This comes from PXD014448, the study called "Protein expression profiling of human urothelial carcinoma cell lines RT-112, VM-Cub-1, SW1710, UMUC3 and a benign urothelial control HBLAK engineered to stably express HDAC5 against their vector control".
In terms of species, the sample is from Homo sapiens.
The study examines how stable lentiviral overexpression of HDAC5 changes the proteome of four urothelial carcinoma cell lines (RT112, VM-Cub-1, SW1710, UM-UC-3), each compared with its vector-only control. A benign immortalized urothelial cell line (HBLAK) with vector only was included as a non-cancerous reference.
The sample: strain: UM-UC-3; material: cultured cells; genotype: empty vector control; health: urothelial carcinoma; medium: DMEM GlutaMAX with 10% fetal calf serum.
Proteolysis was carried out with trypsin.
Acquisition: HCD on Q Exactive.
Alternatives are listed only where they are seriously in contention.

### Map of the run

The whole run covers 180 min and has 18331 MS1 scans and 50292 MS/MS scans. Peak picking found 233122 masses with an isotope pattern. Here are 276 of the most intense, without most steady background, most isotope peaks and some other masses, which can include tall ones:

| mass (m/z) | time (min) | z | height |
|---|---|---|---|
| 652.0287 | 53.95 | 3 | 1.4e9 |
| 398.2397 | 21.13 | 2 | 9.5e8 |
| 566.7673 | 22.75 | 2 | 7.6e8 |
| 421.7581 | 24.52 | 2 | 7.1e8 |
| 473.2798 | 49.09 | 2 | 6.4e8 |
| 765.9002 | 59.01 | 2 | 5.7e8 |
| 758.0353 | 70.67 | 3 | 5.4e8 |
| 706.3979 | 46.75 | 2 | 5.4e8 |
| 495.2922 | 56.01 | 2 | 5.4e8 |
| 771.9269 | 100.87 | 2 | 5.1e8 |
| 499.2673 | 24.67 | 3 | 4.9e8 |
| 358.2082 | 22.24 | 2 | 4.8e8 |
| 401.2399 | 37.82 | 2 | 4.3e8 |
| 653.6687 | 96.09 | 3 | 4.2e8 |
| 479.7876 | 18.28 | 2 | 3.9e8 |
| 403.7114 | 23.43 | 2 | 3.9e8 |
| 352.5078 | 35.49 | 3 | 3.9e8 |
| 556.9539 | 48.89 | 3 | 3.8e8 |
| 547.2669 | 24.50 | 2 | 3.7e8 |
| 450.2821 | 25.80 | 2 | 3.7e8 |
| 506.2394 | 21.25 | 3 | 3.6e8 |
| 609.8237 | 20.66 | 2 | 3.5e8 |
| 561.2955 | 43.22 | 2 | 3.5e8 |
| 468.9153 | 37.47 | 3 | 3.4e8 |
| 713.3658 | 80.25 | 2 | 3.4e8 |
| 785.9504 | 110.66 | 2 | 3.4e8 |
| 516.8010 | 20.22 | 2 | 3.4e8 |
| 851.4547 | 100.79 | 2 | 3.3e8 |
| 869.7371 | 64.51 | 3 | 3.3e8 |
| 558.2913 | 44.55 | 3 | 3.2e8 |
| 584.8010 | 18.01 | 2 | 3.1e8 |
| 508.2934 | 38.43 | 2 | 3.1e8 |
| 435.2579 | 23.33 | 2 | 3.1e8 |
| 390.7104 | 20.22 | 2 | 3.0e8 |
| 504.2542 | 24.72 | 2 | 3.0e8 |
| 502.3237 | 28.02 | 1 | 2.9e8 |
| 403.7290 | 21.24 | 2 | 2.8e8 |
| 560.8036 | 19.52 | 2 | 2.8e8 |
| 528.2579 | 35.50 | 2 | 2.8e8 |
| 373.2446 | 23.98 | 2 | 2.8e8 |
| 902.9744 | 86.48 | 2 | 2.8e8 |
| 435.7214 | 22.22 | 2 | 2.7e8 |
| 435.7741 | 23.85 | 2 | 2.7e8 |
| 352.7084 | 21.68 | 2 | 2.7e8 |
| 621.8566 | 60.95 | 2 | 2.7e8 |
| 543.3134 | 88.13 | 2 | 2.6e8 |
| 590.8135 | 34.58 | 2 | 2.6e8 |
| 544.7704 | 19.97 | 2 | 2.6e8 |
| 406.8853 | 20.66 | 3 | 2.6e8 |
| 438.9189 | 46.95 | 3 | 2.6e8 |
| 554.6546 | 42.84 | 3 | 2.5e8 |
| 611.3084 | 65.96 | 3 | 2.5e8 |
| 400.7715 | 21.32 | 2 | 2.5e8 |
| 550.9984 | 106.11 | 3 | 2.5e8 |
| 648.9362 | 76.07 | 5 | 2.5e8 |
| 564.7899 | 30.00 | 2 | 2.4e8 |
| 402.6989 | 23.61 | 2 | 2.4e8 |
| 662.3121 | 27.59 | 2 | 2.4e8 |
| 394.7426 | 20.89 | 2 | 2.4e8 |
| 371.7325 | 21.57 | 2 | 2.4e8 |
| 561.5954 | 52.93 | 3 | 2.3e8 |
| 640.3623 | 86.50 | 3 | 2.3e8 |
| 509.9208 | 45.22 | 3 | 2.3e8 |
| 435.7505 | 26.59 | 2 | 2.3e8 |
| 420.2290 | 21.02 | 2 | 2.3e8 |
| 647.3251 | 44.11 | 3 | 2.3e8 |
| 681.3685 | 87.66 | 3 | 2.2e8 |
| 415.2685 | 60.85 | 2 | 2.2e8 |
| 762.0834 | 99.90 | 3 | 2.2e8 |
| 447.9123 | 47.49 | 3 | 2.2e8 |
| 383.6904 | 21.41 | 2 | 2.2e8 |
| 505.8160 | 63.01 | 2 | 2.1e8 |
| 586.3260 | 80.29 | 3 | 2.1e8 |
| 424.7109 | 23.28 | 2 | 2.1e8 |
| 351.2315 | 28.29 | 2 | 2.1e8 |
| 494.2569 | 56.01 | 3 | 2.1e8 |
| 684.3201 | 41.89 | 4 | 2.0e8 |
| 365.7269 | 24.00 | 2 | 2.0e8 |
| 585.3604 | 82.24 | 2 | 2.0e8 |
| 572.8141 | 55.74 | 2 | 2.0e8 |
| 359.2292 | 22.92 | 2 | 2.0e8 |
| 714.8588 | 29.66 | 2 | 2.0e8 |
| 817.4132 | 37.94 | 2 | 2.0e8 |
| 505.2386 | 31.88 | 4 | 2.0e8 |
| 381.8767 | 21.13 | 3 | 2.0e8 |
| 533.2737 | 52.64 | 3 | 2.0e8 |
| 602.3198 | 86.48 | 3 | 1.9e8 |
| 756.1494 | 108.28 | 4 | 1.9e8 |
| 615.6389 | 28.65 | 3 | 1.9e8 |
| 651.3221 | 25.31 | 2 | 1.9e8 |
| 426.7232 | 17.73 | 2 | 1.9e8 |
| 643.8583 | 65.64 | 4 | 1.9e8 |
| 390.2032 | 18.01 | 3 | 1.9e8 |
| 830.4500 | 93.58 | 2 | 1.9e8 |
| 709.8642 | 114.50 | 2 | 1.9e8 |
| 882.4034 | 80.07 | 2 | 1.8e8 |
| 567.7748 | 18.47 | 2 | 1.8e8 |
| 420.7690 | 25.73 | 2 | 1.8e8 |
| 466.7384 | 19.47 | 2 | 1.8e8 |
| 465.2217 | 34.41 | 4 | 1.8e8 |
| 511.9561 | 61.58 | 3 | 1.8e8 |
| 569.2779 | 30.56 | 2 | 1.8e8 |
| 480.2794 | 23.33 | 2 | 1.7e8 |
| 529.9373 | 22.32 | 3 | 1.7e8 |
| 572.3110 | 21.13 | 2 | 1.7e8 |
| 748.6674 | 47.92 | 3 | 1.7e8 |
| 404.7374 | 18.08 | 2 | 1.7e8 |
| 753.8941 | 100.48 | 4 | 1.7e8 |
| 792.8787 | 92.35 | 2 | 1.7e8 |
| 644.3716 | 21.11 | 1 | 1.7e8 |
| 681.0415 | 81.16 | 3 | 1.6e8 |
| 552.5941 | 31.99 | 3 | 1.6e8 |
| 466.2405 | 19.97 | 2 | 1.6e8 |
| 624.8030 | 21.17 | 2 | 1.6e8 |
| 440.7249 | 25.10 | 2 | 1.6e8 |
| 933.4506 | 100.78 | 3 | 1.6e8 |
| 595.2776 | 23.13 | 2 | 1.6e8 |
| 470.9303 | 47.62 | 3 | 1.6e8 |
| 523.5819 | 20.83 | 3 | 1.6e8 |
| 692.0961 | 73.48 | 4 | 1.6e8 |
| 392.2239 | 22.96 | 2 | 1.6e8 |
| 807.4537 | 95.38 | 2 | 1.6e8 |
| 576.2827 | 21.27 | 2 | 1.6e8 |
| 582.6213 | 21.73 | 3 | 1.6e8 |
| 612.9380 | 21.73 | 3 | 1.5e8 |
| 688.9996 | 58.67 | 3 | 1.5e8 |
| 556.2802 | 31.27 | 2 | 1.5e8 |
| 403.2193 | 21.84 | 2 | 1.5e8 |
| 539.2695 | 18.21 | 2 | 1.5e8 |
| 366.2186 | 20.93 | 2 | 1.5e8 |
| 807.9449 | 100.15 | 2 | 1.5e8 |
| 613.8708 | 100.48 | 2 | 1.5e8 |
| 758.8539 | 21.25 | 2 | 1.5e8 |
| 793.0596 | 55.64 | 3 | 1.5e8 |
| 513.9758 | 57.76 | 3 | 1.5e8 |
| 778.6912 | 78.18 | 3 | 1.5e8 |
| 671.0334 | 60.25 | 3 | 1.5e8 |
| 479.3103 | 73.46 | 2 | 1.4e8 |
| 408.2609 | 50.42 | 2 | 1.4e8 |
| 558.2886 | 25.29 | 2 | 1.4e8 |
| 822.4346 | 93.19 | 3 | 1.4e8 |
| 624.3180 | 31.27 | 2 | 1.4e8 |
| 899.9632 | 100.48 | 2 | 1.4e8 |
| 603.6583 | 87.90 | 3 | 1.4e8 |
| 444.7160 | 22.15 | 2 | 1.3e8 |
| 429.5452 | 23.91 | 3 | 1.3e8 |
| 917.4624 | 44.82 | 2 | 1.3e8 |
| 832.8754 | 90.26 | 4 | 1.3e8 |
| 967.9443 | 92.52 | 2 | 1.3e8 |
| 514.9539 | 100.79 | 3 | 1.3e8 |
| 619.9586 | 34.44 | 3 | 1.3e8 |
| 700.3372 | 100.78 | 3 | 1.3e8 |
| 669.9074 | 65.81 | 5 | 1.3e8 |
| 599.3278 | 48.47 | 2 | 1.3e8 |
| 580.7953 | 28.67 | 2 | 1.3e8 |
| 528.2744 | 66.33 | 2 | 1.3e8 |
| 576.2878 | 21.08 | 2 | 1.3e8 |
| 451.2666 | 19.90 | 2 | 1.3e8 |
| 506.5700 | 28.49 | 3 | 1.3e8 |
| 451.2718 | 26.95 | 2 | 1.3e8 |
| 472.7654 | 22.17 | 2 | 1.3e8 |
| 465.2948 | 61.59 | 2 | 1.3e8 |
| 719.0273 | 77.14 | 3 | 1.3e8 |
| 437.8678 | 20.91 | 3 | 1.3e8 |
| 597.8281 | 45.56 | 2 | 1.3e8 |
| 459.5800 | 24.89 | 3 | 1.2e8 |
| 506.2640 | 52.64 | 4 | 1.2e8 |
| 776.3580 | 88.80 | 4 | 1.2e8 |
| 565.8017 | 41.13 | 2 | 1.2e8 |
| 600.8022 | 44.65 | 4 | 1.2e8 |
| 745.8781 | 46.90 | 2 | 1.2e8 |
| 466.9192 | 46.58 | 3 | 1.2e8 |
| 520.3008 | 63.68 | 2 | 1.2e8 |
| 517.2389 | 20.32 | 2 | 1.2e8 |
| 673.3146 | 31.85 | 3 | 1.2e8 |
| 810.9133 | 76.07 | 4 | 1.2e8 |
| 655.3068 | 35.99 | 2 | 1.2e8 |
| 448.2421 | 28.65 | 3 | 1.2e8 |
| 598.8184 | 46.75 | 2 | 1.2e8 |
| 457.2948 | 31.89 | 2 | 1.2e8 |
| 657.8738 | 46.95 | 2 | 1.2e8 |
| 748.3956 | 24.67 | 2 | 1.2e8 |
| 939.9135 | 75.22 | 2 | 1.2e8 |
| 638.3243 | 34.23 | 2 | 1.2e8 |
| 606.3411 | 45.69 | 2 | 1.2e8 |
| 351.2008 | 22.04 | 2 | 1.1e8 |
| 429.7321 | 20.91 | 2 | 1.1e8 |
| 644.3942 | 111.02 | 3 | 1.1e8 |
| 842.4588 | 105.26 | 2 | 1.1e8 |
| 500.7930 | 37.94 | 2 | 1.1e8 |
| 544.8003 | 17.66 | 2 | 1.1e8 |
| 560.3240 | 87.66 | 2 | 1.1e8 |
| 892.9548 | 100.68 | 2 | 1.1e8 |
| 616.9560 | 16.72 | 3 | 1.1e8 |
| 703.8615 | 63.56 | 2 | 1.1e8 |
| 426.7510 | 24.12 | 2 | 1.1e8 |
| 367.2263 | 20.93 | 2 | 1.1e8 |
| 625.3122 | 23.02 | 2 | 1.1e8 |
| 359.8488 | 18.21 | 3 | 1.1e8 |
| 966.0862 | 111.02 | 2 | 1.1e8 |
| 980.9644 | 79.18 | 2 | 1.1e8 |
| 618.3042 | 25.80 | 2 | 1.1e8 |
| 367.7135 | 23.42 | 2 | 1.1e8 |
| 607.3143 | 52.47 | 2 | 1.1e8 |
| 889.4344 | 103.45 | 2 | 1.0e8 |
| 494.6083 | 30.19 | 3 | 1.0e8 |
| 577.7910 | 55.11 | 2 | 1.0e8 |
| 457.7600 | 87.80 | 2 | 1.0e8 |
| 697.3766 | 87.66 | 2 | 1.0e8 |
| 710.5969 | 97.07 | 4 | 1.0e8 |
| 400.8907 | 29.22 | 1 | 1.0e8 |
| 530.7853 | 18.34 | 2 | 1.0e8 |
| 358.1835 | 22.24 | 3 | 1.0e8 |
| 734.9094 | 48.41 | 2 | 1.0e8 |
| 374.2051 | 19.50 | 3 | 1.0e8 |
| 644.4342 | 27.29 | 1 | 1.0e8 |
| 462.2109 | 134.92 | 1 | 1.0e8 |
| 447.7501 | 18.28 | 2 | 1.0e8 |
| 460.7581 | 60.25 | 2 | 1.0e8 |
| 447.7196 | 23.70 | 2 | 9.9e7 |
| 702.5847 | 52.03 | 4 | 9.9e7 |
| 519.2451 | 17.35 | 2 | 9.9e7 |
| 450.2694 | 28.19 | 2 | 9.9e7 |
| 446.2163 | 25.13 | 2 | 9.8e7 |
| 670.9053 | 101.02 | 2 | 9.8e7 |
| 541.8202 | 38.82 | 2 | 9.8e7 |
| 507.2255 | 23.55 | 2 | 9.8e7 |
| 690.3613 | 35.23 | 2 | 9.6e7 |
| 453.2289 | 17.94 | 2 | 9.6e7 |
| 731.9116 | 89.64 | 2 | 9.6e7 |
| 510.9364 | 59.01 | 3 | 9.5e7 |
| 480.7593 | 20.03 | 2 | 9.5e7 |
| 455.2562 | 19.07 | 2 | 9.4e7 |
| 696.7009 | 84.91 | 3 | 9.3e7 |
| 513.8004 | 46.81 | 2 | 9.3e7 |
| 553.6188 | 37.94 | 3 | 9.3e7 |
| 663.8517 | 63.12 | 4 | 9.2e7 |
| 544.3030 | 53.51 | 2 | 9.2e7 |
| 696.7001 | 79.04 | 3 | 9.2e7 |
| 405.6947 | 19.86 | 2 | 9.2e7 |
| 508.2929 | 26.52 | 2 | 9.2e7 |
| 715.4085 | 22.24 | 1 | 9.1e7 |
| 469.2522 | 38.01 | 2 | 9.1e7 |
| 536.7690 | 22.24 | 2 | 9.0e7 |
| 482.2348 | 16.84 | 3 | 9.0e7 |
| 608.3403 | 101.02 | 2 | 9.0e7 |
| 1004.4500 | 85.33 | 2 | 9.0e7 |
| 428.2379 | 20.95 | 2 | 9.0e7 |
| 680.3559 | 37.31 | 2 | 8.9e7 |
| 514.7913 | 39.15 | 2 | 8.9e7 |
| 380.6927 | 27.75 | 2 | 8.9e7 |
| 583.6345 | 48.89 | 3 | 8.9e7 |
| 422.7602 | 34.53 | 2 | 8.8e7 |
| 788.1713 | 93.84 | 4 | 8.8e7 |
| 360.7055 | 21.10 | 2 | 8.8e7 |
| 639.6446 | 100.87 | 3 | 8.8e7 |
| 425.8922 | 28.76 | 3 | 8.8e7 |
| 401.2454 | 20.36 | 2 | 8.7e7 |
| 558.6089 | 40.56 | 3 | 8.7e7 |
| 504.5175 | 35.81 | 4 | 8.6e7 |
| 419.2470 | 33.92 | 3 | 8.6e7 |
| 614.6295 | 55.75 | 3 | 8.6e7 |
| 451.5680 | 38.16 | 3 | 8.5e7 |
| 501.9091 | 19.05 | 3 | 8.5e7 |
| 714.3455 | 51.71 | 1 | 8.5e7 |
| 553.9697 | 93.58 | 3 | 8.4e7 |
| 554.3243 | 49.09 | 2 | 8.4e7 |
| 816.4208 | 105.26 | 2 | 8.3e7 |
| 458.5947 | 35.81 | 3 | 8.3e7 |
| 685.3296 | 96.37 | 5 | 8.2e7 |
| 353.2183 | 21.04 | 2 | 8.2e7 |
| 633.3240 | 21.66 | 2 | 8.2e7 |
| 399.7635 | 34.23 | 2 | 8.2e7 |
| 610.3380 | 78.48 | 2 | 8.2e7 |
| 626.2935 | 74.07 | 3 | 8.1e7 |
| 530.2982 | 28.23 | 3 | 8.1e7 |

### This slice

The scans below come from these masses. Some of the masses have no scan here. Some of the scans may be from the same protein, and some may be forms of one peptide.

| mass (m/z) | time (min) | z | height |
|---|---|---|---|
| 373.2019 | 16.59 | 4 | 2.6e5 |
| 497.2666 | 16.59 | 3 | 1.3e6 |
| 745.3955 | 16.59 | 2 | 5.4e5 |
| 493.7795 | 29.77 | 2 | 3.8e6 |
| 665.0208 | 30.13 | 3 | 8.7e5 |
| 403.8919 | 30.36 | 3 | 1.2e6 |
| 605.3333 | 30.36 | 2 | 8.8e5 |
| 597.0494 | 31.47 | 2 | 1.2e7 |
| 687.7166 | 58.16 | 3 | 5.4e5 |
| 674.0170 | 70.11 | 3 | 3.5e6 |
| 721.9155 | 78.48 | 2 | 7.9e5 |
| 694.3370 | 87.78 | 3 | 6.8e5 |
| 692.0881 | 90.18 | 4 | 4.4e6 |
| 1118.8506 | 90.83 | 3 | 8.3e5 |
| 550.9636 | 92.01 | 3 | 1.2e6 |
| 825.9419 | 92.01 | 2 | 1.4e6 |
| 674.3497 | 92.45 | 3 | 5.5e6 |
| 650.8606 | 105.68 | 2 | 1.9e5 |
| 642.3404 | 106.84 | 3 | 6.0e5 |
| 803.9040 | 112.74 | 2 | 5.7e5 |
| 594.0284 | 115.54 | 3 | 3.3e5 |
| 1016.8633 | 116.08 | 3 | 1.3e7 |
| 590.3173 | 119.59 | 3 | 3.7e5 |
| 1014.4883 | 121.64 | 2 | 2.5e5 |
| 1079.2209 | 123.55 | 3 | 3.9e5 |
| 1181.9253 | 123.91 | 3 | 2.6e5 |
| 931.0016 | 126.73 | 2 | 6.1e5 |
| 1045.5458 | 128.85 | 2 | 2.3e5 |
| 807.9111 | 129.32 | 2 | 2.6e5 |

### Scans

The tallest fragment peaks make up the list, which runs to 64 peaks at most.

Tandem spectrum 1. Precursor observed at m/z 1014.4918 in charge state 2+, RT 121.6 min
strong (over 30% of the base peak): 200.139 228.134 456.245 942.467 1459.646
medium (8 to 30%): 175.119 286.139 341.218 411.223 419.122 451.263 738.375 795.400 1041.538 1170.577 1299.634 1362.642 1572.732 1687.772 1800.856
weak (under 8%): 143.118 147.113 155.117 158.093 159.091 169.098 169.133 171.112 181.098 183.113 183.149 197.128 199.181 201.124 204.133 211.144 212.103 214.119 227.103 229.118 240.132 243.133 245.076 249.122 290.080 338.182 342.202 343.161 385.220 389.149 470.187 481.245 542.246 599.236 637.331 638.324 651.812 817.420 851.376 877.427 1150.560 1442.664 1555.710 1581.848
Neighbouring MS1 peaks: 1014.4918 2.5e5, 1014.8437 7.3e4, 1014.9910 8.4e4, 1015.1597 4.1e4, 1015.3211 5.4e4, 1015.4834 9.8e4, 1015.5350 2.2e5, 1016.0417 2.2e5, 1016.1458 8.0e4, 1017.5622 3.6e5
Candidates, best first:
#1 [+57.0215]-GLLDLC[+57.0215]EEVFGTADLYR	70%
Peak assignments: 175.119 = y1, 338.182 = y2, 451.263 = y3, 637.331 = y5, 738.375 = y6, 795.400 = y7, 942.467 = y8, 1041.538 = y9, 1170.577 = y10, 1299.634 = y11, 1459.646 = y12, 1572.732 = y13, 1687.772 = y14, 1800.856 = y15, 228.134 = b2, 341.218 = b3, 456.245 = b4, 158.093 = y1-NH3, 1555.710 = y13-NH3, 200.139 = a2, 201.124 = int. LD-CO, 229.118 = int. LD, 290.080 = int. C[+57.0215]E, 342.202 = int. LLD, 389.149 = int. DLC[+57.0215], 419.122 = int. C[+57.0215]EE

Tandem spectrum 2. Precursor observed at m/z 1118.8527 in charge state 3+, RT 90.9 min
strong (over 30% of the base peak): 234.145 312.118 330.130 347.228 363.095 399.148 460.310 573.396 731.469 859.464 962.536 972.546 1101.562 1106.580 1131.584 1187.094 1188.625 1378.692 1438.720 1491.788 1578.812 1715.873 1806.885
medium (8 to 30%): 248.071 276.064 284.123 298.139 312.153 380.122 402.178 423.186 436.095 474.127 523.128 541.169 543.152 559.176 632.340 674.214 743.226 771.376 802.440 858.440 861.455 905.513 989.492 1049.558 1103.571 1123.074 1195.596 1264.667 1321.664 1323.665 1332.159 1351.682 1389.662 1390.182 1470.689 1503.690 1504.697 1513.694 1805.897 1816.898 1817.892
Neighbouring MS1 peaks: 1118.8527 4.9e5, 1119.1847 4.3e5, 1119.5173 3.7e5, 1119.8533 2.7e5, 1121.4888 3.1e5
Candidates, best first:
#1 MAADSEPESEVFEITDFTTASEWERFISK isolated at M+2	60%
Peak assignments: 234.145 = y2, 347.228 = y3, 1817.892 = y15

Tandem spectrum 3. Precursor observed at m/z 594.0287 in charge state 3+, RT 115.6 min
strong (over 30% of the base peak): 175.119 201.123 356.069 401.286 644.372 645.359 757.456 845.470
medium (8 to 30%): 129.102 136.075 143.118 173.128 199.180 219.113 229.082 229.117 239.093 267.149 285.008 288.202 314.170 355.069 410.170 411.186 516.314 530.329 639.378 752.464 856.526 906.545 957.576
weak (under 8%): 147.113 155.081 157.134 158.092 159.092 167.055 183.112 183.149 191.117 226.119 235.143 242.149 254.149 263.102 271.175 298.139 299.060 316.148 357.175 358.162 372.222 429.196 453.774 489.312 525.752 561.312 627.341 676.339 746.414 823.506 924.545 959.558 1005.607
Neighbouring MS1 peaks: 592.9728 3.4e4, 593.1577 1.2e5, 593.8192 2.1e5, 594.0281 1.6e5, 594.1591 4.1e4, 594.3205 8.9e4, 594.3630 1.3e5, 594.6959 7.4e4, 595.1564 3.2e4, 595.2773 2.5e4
Candidates, best first:
#1 KGSVPLGLATVLQDLLR	99%
Peak assignments: 175.119 = y1, 288.202 = y2, 401.286 = y3, 516.314 = y4, 644.372 = y5, 757.456 = y6, 856.526 = y7, 957.576 = y8, 372.222 = b4, 235.143 = b5++, 639.378 = b7, 752.464 = b8, 823.506 = b9, 924.545 = b10, 158.092 = y1-NH3, 271.175 = y2-NH3, 627.341 = y5-NH3, 906.545 = b10-H2O, 453.774 = b10-H2O++, 1005.607 = b11-H2O, 242.149 = int. GLA, 357.175 = int. LQD

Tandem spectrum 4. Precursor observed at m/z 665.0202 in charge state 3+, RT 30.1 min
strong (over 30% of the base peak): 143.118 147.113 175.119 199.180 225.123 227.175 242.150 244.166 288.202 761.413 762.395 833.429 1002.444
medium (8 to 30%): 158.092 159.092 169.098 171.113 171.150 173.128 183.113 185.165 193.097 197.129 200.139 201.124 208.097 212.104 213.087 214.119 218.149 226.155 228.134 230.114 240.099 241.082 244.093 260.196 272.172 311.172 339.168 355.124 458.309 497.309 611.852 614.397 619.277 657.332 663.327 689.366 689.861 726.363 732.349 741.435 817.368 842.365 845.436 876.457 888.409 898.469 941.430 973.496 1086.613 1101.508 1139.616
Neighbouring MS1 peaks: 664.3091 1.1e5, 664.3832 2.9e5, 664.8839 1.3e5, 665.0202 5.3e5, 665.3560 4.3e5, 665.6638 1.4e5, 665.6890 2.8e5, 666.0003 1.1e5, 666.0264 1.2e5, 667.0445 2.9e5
Candidates, best first:
#1 LQENLQQLQHSTNQLAK	90%
Peak assignments: 147.113 = y1, 218.149 = y2, 761.413 = y7, 898.469 = y8, 1139.616 = y10, 876.457 = y15++, 242.150 = b2, 200.139 = y2-H2O, 201.124 = y2-NH3, 689.366 = y12-H2O++, 689.861 = y12-NH3++, 225.123 = b2-NH3

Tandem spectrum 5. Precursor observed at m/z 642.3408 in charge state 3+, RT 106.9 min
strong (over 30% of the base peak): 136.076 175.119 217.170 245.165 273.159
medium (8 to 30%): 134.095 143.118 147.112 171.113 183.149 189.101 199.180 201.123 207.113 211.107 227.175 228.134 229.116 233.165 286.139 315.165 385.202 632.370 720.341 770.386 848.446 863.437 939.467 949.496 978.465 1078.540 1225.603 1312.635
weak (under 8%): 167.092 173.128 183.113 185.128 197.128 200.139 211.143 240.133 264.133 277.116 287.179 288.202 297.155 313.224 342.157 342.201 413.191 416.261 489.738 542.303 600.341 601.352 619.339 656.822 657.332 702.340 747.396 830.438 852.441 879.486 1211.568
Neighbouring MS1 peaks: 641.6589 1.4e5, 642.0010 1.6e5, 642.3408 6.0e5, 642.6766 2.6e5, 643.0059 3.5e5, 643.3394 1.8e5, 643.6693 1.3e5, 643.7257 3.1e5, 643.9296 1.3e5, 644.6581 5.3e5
Candidates, best first:
#1 [+57.0215]-FHAFLLYLGYTPQAAR	25%
#2 FH[+57.0215]AFLLYLGYTPQAAR	10%
Peak assignments, taking the likeliest candidate: 175.119 = y1, 542.303 = y5, 863.437 = y8, 342.157 = b2, 413.191 = b3, 949.496 = b7, 852.441 = y15-NH3++, 385.202 = a3, 136.076 = imm Y

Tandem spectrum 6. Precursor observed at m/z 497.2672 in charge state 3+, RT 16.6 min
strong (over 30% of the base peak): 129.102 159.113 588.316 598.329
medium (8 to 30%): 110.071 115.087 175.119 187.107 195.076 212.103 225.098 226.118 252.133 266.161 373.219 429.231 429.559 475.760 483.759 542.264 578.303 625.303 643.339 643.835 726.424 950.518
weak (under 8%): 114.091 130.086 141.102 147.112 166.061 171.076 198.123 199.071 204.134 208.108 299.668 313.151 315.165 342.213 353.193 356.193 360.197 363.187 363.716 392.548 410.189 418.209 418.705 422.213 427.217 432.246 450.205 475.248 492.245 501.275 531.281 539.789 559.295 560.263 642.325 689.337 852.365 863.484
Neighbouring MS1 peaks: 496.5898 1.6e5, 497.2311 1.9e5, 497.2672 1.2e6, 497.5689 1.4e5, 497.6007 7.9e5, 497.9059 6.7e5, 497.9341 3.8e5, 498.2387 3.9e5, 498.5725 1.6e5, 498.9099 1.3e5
Candidates, best first:
#1 SVQPQSHKPQPTR	99%
Peak assignments: 175.119 = y1, 373.219 = y3, 501.275 = y4, 598.329 = y5, 299.668 = y5++, 726.424 = y6, 363.716 = y6++, 863.484 = y7, 432.246 = y7++, 950.518 = y8, 475.760 = y8++, 539.789 = y9++, 588.316 = y10++, 392.548 = y10+++, 187.107 = b2, 315.165 = b3, 559.295 = b10++, 356.193 = y3-NH3, 531.281 = y9-NH3++, 643.339 = y11-H2O++, 643.835 = y11-NH3++, 159.113 = a2, 198.123 = int. QP-CO, 225.098 = int. SH, 226.118 = int. QP, 266.161 = int. HK, 313.151 = int. PQS, 353.193 = int. SHK, 450.205 = int. PQSH, 578.303 = int. PQSHK, 110.071 = imm H

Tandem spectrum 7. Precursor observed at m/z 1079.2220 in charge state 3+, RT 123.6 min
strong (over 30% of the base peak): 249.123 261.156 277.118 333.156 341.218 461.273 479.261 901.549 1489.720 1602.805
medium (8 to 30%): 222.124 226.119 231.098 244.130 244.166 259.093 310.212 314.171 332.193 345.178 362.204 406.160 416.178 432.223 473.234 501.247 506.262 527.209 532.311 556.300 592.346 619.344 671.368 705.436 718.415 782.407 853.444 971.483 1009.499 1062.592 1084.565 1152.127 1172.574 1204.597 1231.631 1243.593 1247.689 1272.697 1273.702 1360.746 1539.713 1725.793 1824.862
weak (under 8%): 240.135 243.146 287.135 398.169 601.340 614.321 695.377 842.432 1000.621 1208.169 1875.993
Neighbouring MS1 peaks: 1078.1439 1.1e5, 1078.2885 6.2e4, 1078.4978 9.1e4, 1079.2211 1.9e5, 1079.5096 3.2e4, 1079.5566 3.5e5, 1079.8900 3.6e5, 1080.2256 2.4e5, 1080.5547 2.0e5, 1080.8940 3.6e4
Candidates, best first:
#1 FEETGQELAELLEEEKLSC[+57.0215]VPVLIFANK	99%
Peak assignments: 261.156 = y2, 332.193 = y3, 479.261 = y4, 240.135 = y4++, 592.346 = y5, 705.436 = y6, 901.549 = y8, 1000.621 = y9, 1247.689 = y11, 1360.746 = y12, 1875.993 = y16, 1208.169 = y21++, 1272.697 = y22++, 277.118 = b2, 406.160 = b3, 1489.720 = b13, 243.146 = y2-H2O, 244.130 = y2-NH3, 249.123 = a2, 231.098 = int. ET, 259.093 = int. EE, 287.135 = int. TGQ, 310.212 = int. PVL, 314.171 = int. ELA, 333.156 = int. FAN, 416.178 = int. ETGQ

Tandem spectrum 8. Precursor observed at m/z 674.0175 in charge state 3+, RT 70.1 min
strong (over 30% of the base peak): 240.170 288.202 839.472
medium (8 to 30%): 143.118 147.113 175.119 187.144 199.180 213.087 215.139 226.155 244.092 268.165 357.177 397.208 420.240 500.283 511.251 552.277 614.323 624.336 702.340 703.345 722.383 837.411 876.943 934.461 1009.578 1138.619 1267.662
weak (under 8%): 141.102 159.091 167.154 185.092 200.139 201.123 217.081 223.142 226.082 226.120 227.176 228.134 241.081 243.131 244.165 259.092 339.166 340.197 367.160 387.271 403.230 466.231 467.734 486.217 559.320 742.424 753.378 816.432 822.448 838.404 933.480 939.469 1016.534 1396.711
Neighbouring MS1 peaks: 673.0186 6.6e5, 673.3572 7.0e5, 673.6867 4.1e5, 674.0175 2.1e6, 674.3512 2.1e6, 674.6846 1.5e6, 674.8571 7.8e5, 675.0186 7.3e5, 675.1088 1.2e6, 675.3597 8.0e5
Candidates, best first:
#1 [+57.0215]-PLENLEEEGLPKNPDLR	85%
Peak assignments: 175.119 = y1, 288.202 = y2, 403.230 = y3, 500.283 = y4, 614.323 = y5, 742.424 = y6, 839.472 = y7, 420.240 = y7++, 1009.578 = y9, 1138.619 = y10, 1267.662 = y11, 1396.711 = y12, 876.943 = y15++, 933.480 = y16++, 268.165 = b2, 397.208 = b3, 511.251 = b4, 624.336 = b5, 753.378 = b6, 822.448 = y7-NH3, 240.170 = a2, 185.092 = int. PD-CO, 200.139 = int. NL-CO, 213.087 = int. PD, 226.082 = int. EN-H2O, 226.155 = int. PK, 228.134 = int. NL, 241.081 = int. EE-H2O, 244.092 = int. EN, 259.092 = int. EE, 339.166 = int. LEN-H2O, 340.197 = int. PKN, 357.177 = int. LEN, 486.217 = int. ENLE, 552.277 = int. PKNPD

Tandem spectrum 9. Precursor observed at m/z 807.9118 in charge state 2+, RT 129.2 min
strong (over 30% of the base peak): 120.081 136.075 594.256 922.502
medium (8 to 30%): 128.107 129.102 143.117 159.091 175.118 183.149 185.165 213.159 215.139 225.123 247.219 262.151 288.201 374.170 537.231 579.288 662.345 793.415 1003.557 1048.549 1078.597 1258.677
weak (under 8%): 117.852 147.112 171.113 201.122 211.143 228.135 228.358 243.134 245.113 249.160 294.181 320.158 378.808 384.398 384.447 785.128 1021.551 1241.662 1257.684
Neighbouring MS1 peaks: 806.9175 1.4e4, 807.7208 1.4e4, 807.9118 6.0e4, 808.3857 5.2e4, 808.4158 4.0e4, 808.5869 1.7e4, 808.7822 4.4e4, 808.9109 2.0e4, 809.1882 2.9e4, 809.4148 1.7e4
Candidates, best first:
#1 [-17.0265]-QYVYGVLFSLAESR	99%
Peak assignments: 175.118 = y1, 262.151 = y2, 662.345 = y6, 922.502 = y8, 1021.551 = y9, 1078.597 = y10, 1241.662 = y11, 374.170 = b3, 537.231 = b4, 594.256 = b5, 1003.557 = y9-H2O, 185.165 = int. VL-CO, 201.122 = int. SL, 213.159 = int. VL, 320.158 = int. VYG, 120.081 = imm F, 136.075 = imm Y

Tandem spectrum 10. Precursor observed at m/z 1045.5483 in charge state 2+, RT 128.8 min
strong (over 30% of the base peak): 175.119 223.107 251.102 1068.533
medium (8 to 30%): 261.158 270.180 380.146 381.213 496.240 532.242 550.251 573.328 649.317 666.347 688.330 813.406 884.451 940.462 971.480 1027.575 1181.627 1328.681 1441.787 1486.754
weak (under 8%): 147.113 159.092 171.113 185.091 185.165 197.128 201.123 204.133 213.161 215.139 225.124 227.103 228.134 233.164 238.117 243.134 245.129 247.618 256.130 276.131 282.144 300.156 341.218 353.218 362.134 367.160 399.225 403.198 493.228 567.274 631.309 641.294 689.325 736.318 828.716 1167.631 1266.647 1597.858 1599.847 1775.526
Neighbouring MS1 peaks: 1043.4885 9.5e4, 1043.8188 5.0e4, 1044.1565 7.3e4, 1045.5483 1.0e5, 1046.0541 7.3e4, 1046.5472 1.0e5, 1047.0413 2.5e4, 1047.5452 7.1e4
Candidates, best first:
#1 SYELGVLFLPSAFGLDSFK	99%
Peak assignments: 147.113 = y1, 381.213 = y3, 496.240 = y4, 666.347 = y6, 813.406 = y7, 884.451 = y8, 971.480 = y9, 1068.533 = y10, 1181.627 = y11, 1328.681 = y12, 1597.858 = y15, 251.102 = b2, 380.146 = b3, 493.228 = b4, 550.251 = b5, 649.317 = b6, 362.134 = b3-H2O, 532.242 = b5-H2O, 631.309 = b6-H2O, 223.107 = a2, 171.113 = int. LG, 185.091 = int. PS, 185.165 = int. VL-CO, 213.161 = int. VL, 215.139 = int. EL-CO, 225.124 = int. EL-H2O, 233.164 = int. LF-CO, 238.117 = int. PSA-H2O, 243.134 = int. EL, 256.130 = int. PSA, 261.158 = int. LF, 270.180 = int. LGV, 276.131 = int. AFG, 282.144 = int. ELG-H2O, 300.156 = int. ELG, 399.225 = int. ELGV, 403.198 = int. PSAF

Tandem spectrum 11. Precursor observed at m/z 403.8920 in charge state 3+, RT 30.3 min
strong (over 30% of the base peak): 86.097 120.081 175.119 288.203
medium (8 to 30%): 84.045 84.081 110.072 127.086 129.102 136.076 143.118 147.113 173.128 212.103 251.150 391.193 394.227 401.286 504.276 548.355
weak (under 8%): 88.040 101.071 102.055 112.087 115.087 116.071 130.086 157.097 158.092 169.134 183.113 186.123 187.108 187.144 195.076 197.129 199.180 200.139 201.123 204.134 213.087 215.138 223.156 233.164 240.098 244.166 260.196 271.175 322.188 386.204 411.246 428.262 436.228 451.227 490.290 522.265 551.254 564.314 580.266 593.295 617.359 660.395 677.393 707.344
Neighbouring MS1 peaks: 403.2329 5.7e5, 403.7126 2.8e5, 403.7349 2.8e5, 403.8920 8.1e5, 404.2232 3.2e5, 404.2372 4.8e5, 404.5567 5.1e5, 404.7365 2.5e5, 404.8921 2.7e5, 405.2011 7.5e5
Candidates, best first:
#1 HLEAAALLSER	99%
Peak assignments: 175.119 = y1, 391.193 = y3, 504.276 = y4, 617.359 = y5, 251.150 = b2, 451.227 = b4, 522.265 = b5, 593.295 = b6, 158.092 = y1-NH3, 223.156 = a2, 84.045 = imm E-H2O, 86.097 = imm L/I, 102.055 = imm E, 110.072 = imm H, 112.087 = imm R-NH3

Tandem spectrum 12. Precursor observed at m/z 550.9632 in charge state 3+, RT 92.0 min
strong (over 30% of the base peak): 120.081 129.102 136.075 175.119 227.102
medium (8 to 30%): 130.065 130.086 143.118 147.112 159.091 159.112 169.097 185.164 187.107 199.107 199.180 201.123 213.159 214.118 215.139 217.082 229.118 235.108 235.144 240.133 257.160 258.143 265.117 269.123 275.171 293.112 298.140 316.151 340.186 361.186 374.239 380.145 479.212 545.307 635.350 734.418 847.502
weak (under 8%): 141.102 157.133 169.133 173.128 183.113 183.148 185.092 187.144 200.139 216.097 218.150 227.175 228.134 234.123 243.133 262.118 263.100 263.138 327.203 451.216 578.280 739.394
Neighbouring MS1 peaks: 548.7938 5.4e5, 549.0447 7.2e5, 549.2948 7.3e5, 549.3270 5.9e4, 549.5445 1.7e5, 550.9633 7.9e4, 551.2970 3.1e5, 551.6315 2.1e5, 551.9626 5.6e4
Candidates, best first:
#1 VSEYVPEIVNFVQK	99%
Peak assignments: 147.112 = y1, 275.171 = y2, 374.239 = y3, 635.350 = y5, 734.418 = y6, 847.502 = y7, 187.107 = b2, 316.151 = b3, 479.212 = b4, 578.280 = b5, 129.102 = y1-H2O, 130.086 = y1-NH3, 257.160 = y2-H2O, 258.143 = y2-NH3, 169.097 = b2-H2O, 298.140 = b3-H2O, 159.112 = a2, 451.216 = a4, 185.164 = int. IV-CO, 199.107 = int. PE-CO, 200.139 = int. VQ-CO, 213.159 = int. IV, 214.118 = int. VN, 215.139 = int. EI-CO, 217.082 = int. SE, 227.102 = int. PE, 228.134 = int. VQ, 234.123 = int. NF-CO, 235.144 = int. YV-CO, 243.133 = int. EI, 262.118 = int. NF, 263.138 = int. YV, 265.117 = int. EY-CO, 293.112 = int. EY, 327.203 = int. IVN, 340.186 = int. PEI, 361.186 = int. VNF, 380.145 = int. SEY, 120.081 = imm F, 136.075 = imm Y

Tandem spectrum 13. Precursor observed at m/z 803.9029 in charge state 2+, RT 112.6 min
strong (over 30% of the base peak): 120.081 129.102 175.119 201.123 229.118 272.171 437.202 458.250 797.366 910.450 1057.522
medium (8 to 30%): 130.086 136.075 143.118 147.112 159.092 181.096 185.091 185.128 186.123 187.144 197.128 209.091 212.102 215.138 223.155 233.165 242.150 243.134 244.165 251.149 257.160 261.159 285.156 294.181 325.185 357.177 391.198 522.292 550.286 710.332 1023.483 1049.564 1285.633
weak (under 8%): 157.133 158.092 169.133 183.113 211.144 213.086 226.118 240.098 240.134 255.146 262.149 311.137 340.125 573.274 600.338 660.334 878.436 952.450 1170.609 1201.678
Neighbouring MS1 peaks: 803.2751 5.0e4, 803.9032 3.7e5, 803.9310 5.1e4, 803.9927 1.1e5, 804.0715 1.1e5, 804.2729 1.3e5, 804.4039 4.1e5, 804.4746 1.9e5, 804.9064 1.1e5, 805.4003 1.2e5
Candidates, best first:
#1 [-17.0265]-QPIDIFLSHDWPR	99%
Peak assignments: 175.119 = y1, 272.171 = y2, 458.250 = y3, 573.274 = y4, 710.332 = y5, 797.366 = y6, 910.450 = y7, 1057.522 = y8, 1170.609 = y9, 1285.633 = y10, 209.091 = b2, 437.202 = b4, 550.286 = b5, 158.092 = y1-NH3, 255.146 = y2-NH3, 181.096 = a2, 294.181 = a3, 522.292 = a5, 183.113 = int. LS-H2O, 201.123 = int. LS, 211.144 = int. PI, 229.118 = int. ID, 233.165 = int. IF-CO, 261.159 = int. IF, 340.125 = int. SHD, 120.081 = imm F, 159.092 = imm W

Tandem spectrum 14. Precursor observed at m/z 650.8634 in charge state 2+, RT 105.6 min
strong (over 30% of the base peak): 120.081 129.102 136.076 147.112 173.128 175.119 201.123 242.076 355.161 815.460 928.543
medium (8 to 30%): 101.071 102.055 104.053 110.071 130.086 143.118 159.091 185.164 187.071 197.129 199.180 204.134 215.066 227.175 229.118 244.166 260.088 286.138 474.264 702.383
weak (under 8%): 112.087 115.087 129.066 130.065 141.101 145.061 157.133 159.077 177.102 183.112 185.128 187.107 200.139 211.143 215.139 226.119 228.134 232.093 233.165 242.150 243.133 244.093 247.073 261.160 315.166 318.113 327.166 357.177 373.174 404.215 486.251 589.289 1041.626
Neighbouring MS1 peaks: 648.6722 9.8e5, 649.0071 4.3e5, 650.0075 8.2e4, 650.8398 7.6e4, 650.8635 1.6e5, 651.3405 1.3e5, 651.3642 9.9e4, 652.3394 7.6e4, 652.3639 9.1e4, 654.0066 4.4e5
Candidates, best first:
#1 [+57.0215]-DSLIIIDELGR	35%
Peak assignments: 175.119 = y1, 474.264 = y4, 589.289 = y5, 702.383 = y6, 815.460 = y7, 928.543 = y8, 1041.626 = y9, 260.088 = b2, 373.174 = b3, 486.251 = b4, 242.076 = b2-H2O, 355.161 = b3-H2O, 145.061 = a1, 232.093 = a2, 102.055 = imm E, 112.087 = imm R-NH3

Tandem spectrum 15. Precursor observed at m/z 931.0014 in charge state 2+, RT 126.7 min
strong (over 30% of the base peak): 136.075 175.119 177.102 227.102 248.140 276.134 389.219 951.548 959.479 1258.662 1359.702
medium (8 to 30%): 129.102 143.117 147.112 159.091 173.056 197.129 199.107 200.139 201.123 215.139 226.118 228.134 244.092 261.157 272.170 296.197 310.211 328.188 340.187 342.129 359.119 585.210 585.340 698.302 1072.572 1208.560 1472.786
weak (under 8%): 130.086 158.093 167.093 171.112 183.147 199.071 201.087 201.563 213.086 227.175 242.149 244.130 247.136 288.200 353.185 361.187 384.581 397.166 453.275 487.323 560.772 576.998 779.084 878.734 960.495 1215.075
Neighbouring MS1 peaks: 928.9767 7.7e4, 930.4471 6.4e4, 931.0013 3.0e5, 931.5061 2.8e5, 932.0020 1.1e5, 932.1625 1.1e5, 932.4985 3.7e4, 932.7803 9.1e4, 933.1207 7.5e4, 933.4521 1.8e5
Candidates, best first:
#1 N[+0.9840]GADPELLVYTVTLINK	95%
Peak assignments: 147.112 = y1, 261.157 = y2, 487.323 = y4, 951.548 = y8, 173.056 = b2, 244.092 = b3, 359.119 = b4, 585.210 = b6, 698.302 = b7, 129.102 = y1-H2O, 130.086 = y1-NH3, 244.130 = y2-NH3, 340.187 = int. PEL, 342.129 = int. DPE, 136.075 = imm Y

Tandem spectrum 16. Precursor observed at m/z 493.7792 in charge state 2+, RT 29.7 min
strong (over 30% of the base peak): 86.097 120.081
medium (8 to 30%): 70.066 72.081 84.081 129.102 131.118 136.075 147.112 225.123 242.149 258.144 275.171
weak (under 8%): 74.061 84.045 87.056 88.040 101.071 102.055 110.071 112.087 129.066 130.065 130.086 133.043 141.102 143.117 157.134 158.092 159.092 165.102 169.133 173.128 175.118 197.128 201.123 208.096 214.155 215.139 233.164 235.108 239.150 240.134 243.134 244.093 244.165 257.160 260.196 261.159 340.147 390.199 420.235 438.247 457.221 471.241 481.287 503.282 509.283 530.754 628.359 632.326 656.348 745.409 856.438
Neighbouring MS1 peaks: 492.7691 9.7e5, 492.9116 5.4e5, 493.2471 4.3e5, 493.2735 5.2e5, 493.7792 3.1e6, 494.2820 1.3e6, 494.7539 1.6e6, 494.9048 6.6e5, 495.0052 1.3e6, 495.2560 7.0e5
Candidates, best first:
#1 LQLEIDQK	90%
Peak assignments: 147.112 = y1, 275.171 = y2, 390.199 = y3, 503.282 = y4, 632.326 = y5, 745.409 = y6, 242.149 = b2, 129.102 = y1-H2O, 130.086 = y1-NH3, 257.160 = y2-H2O, 258.144 = y2-NH3, 856.438 = y7-NH3, 225.123 = b2-NH3, 214.155 = a2, 84.045 = imm E-H2O, 84.081 = imm K-NH3, 86.097 = imm L/I, 88.040 = imm D, 101.071 = imm Q, 102.055 = imm E

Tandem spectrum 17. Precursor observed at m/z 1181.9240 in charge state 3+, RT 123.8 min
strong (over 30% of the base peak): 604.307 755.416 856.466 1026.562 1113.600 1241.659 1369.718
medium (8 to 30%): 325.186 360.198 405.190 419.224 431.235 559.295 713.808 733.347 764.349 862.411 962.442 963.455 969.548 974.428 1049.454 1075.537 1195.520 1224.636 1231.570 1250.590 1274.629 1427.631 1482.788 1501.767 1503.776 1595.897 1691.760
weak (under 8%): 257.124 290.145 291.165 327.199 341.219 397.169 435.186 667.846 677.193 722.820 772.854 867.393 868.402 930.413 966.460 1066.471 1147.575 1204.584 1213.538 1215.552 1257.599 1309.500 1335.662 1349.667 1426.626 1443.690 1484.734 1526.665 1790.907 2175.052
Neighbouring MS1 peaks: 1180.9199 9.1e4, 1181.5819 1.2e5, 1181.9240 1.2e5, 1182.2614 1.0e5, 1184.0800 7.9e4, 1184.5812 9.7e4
Candidates, best first:
#1 QADC[+57.0215]HINNLYNTVFWALIQQSGLTPVQAQGR isolated at M+1	85%
Peak assignments: 360.198 = y3, 431.235 = y4, 559.295 = y5, 755.416 = y7, 856.466 = y8, 969.548 = y9, 1026.562 = y10, 1113.600 = y11, 1241.659 = y12, 1369.718 = y13, 1482.788 = y14, 1595.897 = y15, 1066.471 = b9, 722.820 = b12++, 974.428 = b16++, 1224.636 = y12-NH3, 1049.454 = b9-NH3, 1426.626 = b12-H2O, 713.808 = b12-H2O++, 1526.665 = b13-NH3, 930.413 = b15-NH3++, 1250.590 = b21-NH3++, 1335.662 = b23-NH3++, 257.124 = int. QQ, 325.186 = int. PVQ, 405.190 = int. FWA, 1427.631 = b12-H2O 13C

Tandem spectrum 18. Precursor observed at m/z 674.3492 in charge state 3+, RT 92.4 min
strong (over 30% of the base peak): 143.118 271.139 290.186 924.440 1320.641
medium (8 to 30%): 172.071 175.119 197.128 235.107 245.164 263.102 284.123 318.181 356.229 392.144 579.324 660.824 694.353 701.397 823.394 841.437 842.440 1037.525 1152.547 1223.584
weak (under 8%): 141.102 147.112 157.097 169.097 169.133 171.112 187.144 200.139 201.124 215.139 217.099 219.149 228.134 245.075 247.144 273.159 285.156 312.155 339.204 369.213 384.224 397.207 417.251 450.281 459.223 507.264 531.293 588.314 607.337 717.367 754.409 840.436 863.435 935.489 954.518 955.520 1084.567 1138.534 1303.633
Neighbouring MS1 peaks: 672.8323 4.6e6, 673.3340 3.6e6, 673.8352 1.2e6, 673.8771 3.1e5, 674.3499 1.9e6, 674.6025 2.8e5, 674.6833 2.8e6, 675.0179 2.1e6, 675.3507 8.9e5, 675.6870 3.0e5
Candidates, best first:
#1 [+57.0215]-LFVGNLPADITEDEFKR	90%
Peak assignments: 175.119 = y1, 450.281 = y3, 579.324 = y4, 694.353 = y5, 823.394 = y6, 924.440 = y7, 1037.525 = y8, 1152.547 = y9, 1223.584 = y10, 1320.641 = y11, 660.824 = y11++, 717.367 = y12++, 171.112 = b1, 318.181 = b2, 417.251 = b3, 588.314 = b5, 701.397 = b6, 143.118 = a1, 290.186 = a2, 141.102 = int. PA-CO, 157.097 = int. VG, 169.097 = int. PA, 172.071 = int. GN, 187.144 = int. IT-CO, 197.128 = int. IT-H2O, 200.139 = int. NL-CO, 215.139 = int. IT, 219.149 = int. FV-CO, 228.134 = int. NL, 245.075 = int. ED, 247.144 = int. FV, 271.139 = int. VGN, 284.123 = int. PAD, 285.156 = int. GNL, 384.224 = int. VGNL, 392.144 = int. DEF, 397.207 = int. LPAD

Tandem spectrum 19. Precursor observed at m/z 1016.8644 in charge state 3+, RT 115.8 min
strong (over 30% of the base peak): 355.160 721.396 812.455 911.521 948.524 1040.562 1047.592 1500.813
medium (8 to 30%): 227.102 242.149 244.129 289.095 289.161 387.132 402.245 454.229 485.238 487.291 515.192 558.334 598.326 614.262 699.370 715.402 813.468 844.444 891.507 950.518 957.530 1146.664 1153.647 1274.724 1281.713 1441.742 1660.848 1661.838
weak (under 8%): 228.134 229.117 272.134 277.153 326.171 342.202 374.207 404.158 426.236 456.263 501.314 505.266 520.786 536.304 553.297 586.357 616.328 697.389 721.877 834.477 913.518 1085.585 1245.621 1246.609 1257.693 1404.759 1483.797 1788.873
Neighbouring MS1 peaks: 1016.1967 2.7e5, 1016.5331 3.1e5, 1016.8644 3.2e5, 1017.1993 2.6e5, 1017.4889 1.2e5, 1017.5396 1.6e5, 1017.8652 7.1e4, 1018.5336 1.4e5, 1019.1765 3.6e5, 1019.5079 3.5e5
Candidates, best first: no reliable match

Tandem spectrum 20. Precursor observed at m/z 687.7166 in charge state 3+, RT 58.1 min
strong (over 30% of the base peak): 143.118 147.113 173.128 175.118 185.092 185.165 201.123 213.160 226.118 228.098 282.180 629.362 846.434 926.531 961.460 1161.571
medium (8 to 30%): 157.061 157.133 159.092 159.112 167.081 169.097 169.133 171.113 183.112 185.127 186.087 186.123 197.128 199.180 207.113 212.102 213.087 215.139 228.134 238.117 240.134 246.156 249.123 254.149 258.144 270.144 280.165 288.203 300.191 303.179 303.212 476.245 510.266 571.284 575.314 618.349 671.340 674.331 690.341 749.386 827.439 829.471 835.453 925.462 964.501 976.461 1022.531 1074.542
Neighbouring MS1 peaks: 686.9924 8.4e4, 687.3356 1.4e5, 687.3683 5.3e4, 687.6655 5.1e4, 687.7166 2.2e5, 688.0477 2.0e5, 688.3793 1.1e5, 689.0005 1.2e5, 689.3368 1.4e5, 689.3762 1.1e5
Candidates, best first:
#1 EKPQANVPSALPSLPAGSGLK	90%
Peak assignments: 147.113 = y1, 159.112 = y3++, 629.362 = y7, 829.471 = y9, 926.531 = y10, 258.144 = b2, 476.245 = b9++, 1022.531 = b10, 300.191 = y3-NH3, 240.134 = b2-H2O, 169.097 = b3-H2O++, 749.386 = b7-H2O, 846.434 = b8-H2O, 226.118 = int. PAG, 282.180 = int. ALP, 510.266 = int. PQANV

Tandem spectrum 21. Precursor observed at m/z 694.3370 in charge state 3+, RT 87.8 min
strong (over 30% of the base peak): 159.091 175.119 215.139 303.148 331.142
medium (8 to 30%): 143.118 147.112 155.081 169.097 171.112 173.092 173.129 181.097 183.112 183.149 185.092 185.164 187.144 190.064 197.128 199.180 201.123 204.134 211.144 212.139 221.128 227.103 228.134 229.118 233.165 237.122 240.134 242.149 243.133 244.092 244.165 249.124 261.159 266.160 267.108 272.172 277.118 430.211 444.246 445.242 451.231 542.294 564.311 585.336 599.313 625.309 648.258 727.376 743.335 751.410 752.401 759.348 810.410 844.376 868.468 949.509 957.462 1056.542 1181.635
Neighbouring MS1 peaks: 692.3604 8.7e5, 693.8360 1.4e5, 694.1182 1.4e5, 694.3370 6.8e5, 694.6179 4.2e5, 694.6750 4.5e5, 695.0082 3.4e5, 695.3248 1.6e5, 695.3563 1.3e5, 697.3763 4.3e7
Candidates, best first:
#1 [+57.0215]-VGDFGDAINWPTPGEIAHK	35%
Peak assignments: 147.112 = y1, 751.410 = y7, 949.509 = y9, 625.309 = y11++, 648.258 = b6, 266.160 = y2-H2O, 159.091 = imm W

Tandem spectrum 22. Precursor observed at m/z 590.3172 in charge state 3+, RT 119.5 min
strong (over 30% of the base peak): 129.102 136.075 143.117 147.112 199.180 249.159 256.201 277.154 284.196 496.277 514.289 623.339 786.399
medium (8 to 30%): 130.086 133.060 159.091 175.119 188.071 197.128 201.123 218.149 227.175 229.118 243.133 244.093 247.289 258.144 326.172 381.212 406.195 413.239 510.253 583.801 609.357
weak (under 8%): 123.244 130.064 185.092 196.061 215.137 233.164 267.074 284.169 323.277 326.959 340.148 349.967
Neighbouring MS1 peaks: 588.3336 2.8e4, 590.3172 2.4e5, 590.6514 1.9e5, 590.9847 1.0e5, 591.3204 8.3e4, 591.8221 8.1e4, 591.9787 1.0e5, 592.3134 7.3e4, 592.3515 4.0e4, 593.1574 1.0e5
Candidates, best first:
#1 [+57.0215]-LLETIDQLYLEYAK	75%
Peak assignments: 147.112 = y1, 218.149 = y2, 381.212 = y3, 510.253 = y4, 623.339 = y5, 786.399 = y6, 284.196 = b2, 413.239 = b3, 514.289 = b4, 129.102 = y1-H2O, 130.086 = y1-NH3, 201.123 = y2-NH3, 496.277 = b4-H2O, 609.357 = b5-H2O, 143.117 = a1, 256.201 = a2, 197.128 = int. TI-H2O, 215.137 = int. TI, 229.118 = int. ID, 243.133 = int. LE, 244.093 = int. DQ, 249.159 = int. LY-CO, 277.154 = int. LY, 406.195 = int. YLE, 136.075 = imm Y

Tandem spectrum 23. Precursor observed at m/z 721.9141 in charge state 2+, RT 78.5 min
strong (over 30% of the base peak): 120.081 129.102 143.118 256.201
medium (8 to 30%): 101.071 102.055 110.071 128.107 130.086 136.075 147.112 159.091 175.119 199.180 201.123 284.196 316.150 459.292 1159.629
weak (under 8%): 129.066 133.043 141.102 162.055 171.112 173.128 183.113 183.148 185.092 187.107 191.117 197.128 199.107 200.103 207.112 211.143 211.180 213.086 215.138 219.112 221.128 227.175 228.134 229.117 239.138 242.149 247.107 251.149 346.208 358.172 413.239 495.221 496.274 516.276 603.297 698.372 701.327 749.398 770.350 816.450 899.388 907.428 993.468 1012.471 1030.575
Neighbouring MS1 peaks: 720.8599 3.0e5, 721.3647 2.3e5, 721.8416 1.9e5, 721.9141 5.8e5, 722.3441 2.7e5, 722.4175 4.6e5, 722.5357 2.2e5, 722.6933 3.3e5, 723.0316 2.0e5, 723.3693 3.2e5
Candidates, best first:
#1 [+57.0215]-IIETLTQQLQAK	90%
Peak assignments: 147.112 = y1, 346.208 = y3, 459.292 = y4, 816.450 = y7, 1159.629 = y10, 171.112 = b1, 284.196 = b2, 413.239 = b3, 129.102 = y1-H2O, 130.086 = y1-NH3, 201.123 = y2-NH3, 496.274 = b4-H2O, 143.118 = a1, 256.201 = a2, 358.172 = int. TQQ, 101.071 = imm Q, 102.055 = imm E

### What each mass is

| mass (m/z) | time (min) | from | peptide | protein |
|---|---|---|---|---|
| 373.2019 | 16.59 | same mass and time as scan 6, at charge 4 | SVQPQSHKPQPTR | LARP1 |
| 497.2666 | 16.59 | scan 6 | SVQPQSHKPQPTR | LARP1 |
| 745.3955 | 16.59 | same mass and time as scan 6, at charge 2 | SVQPQSHKPQPTR | LARP1 |
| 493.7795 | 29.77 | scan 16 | LQLEIDQK | NUDC |
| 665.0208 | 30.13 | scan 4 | LQENLQQLQHSTNQLAK | STX12 |
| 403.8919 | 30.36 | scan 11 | HLEAAALLSER | TRMT6 |
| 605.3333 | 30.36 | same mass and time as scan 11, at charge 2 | HLEAAALLSER | TRMT6 |
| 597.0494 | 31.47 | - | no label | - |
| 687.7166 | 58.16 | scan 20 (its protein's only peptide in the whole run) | EKPQANVPSALPSLPAGSGLK | CFDP1 (rests on one peptide) |
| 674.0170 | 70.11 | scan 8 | [+57.0215]-PLENLEEEGLPKNPDLR | PSMD6 |
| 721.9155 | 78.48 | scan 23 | [+57.0215]-IIETLTQQLQAK | PFDN2 |
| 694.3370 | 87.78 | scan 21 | [+57.0215]-VGDFGDAINWPTPGEIAHK (only a guess) | LARP1, if the peptide is right |
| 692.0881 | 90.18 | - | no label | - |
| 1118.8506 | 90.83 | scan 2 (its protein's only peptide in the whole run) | MAADSEPESEVFEITDFTTASEWERFISK isolated at M+2 (uncertain) | RAB3GAP1, if the peptide is right (rests on one peptide) |
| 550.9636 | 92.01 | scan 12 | VSEYVPEIVNFVQK | CARS1 |
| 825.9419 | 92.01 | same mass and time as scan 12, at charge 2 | VSEYVPEIVNFVQK | CARS1 |
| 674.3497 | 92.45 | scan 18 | [+57.0215]-LFVGNLPADITEDEFKR | SFPQ |
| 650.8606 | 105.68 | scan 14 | [+57.0215]-DSLIIIDELGR (only a guess) | MSH2, if the peptide is right |
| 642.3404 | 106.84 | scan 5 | [+57.0215]-FHAFLLYLGYTPQAAR (only a guess) | FHOD1, if the peptide is right |
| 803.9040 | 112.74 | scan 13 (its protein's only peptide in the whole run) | [-17.0265]-QPIDIFLSHDWPR | DBR1 (rests on one peptide) |
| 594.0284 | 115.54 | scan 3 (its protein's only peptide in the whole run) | KGSVPLGLATVLQDLLR | CHMP7 (rests on one peptide) |
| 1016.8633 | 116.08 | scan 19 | no label | - |
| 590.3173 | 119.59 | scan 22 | [+57.0215]-LLETIDQLYLEYAK (uncertain) | ACTN1, if the peptide is right |
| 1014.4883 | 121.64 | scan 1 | [+57.0215]-GLLDLC[+57.0215]EEVFGTADLYR (uncertain) | DNAJC9, if the peptide is right |
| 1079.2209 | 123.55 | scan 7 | FEETGQELAELLEEEKLSC[+57.0215]VPVLIFANK | ARL3 |
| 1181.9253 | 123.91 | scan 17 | QADC[+57.0215]HINNLYNTVFWALIQQSGLTPVQAQGR isolated at M+1 | THG1L |
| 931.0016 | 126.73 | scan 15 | N[+0.9840]GADPELLVYTVTLINK | FHOD1 |
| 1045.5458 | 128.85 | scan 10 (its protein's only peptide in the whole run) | SYELGVLFLPSAFGLDSFK | TDP1 (rests on one peptide) |
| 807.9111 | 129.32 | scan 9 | [-17.0265]-QYVYGVLFSLAESR | FAM120A |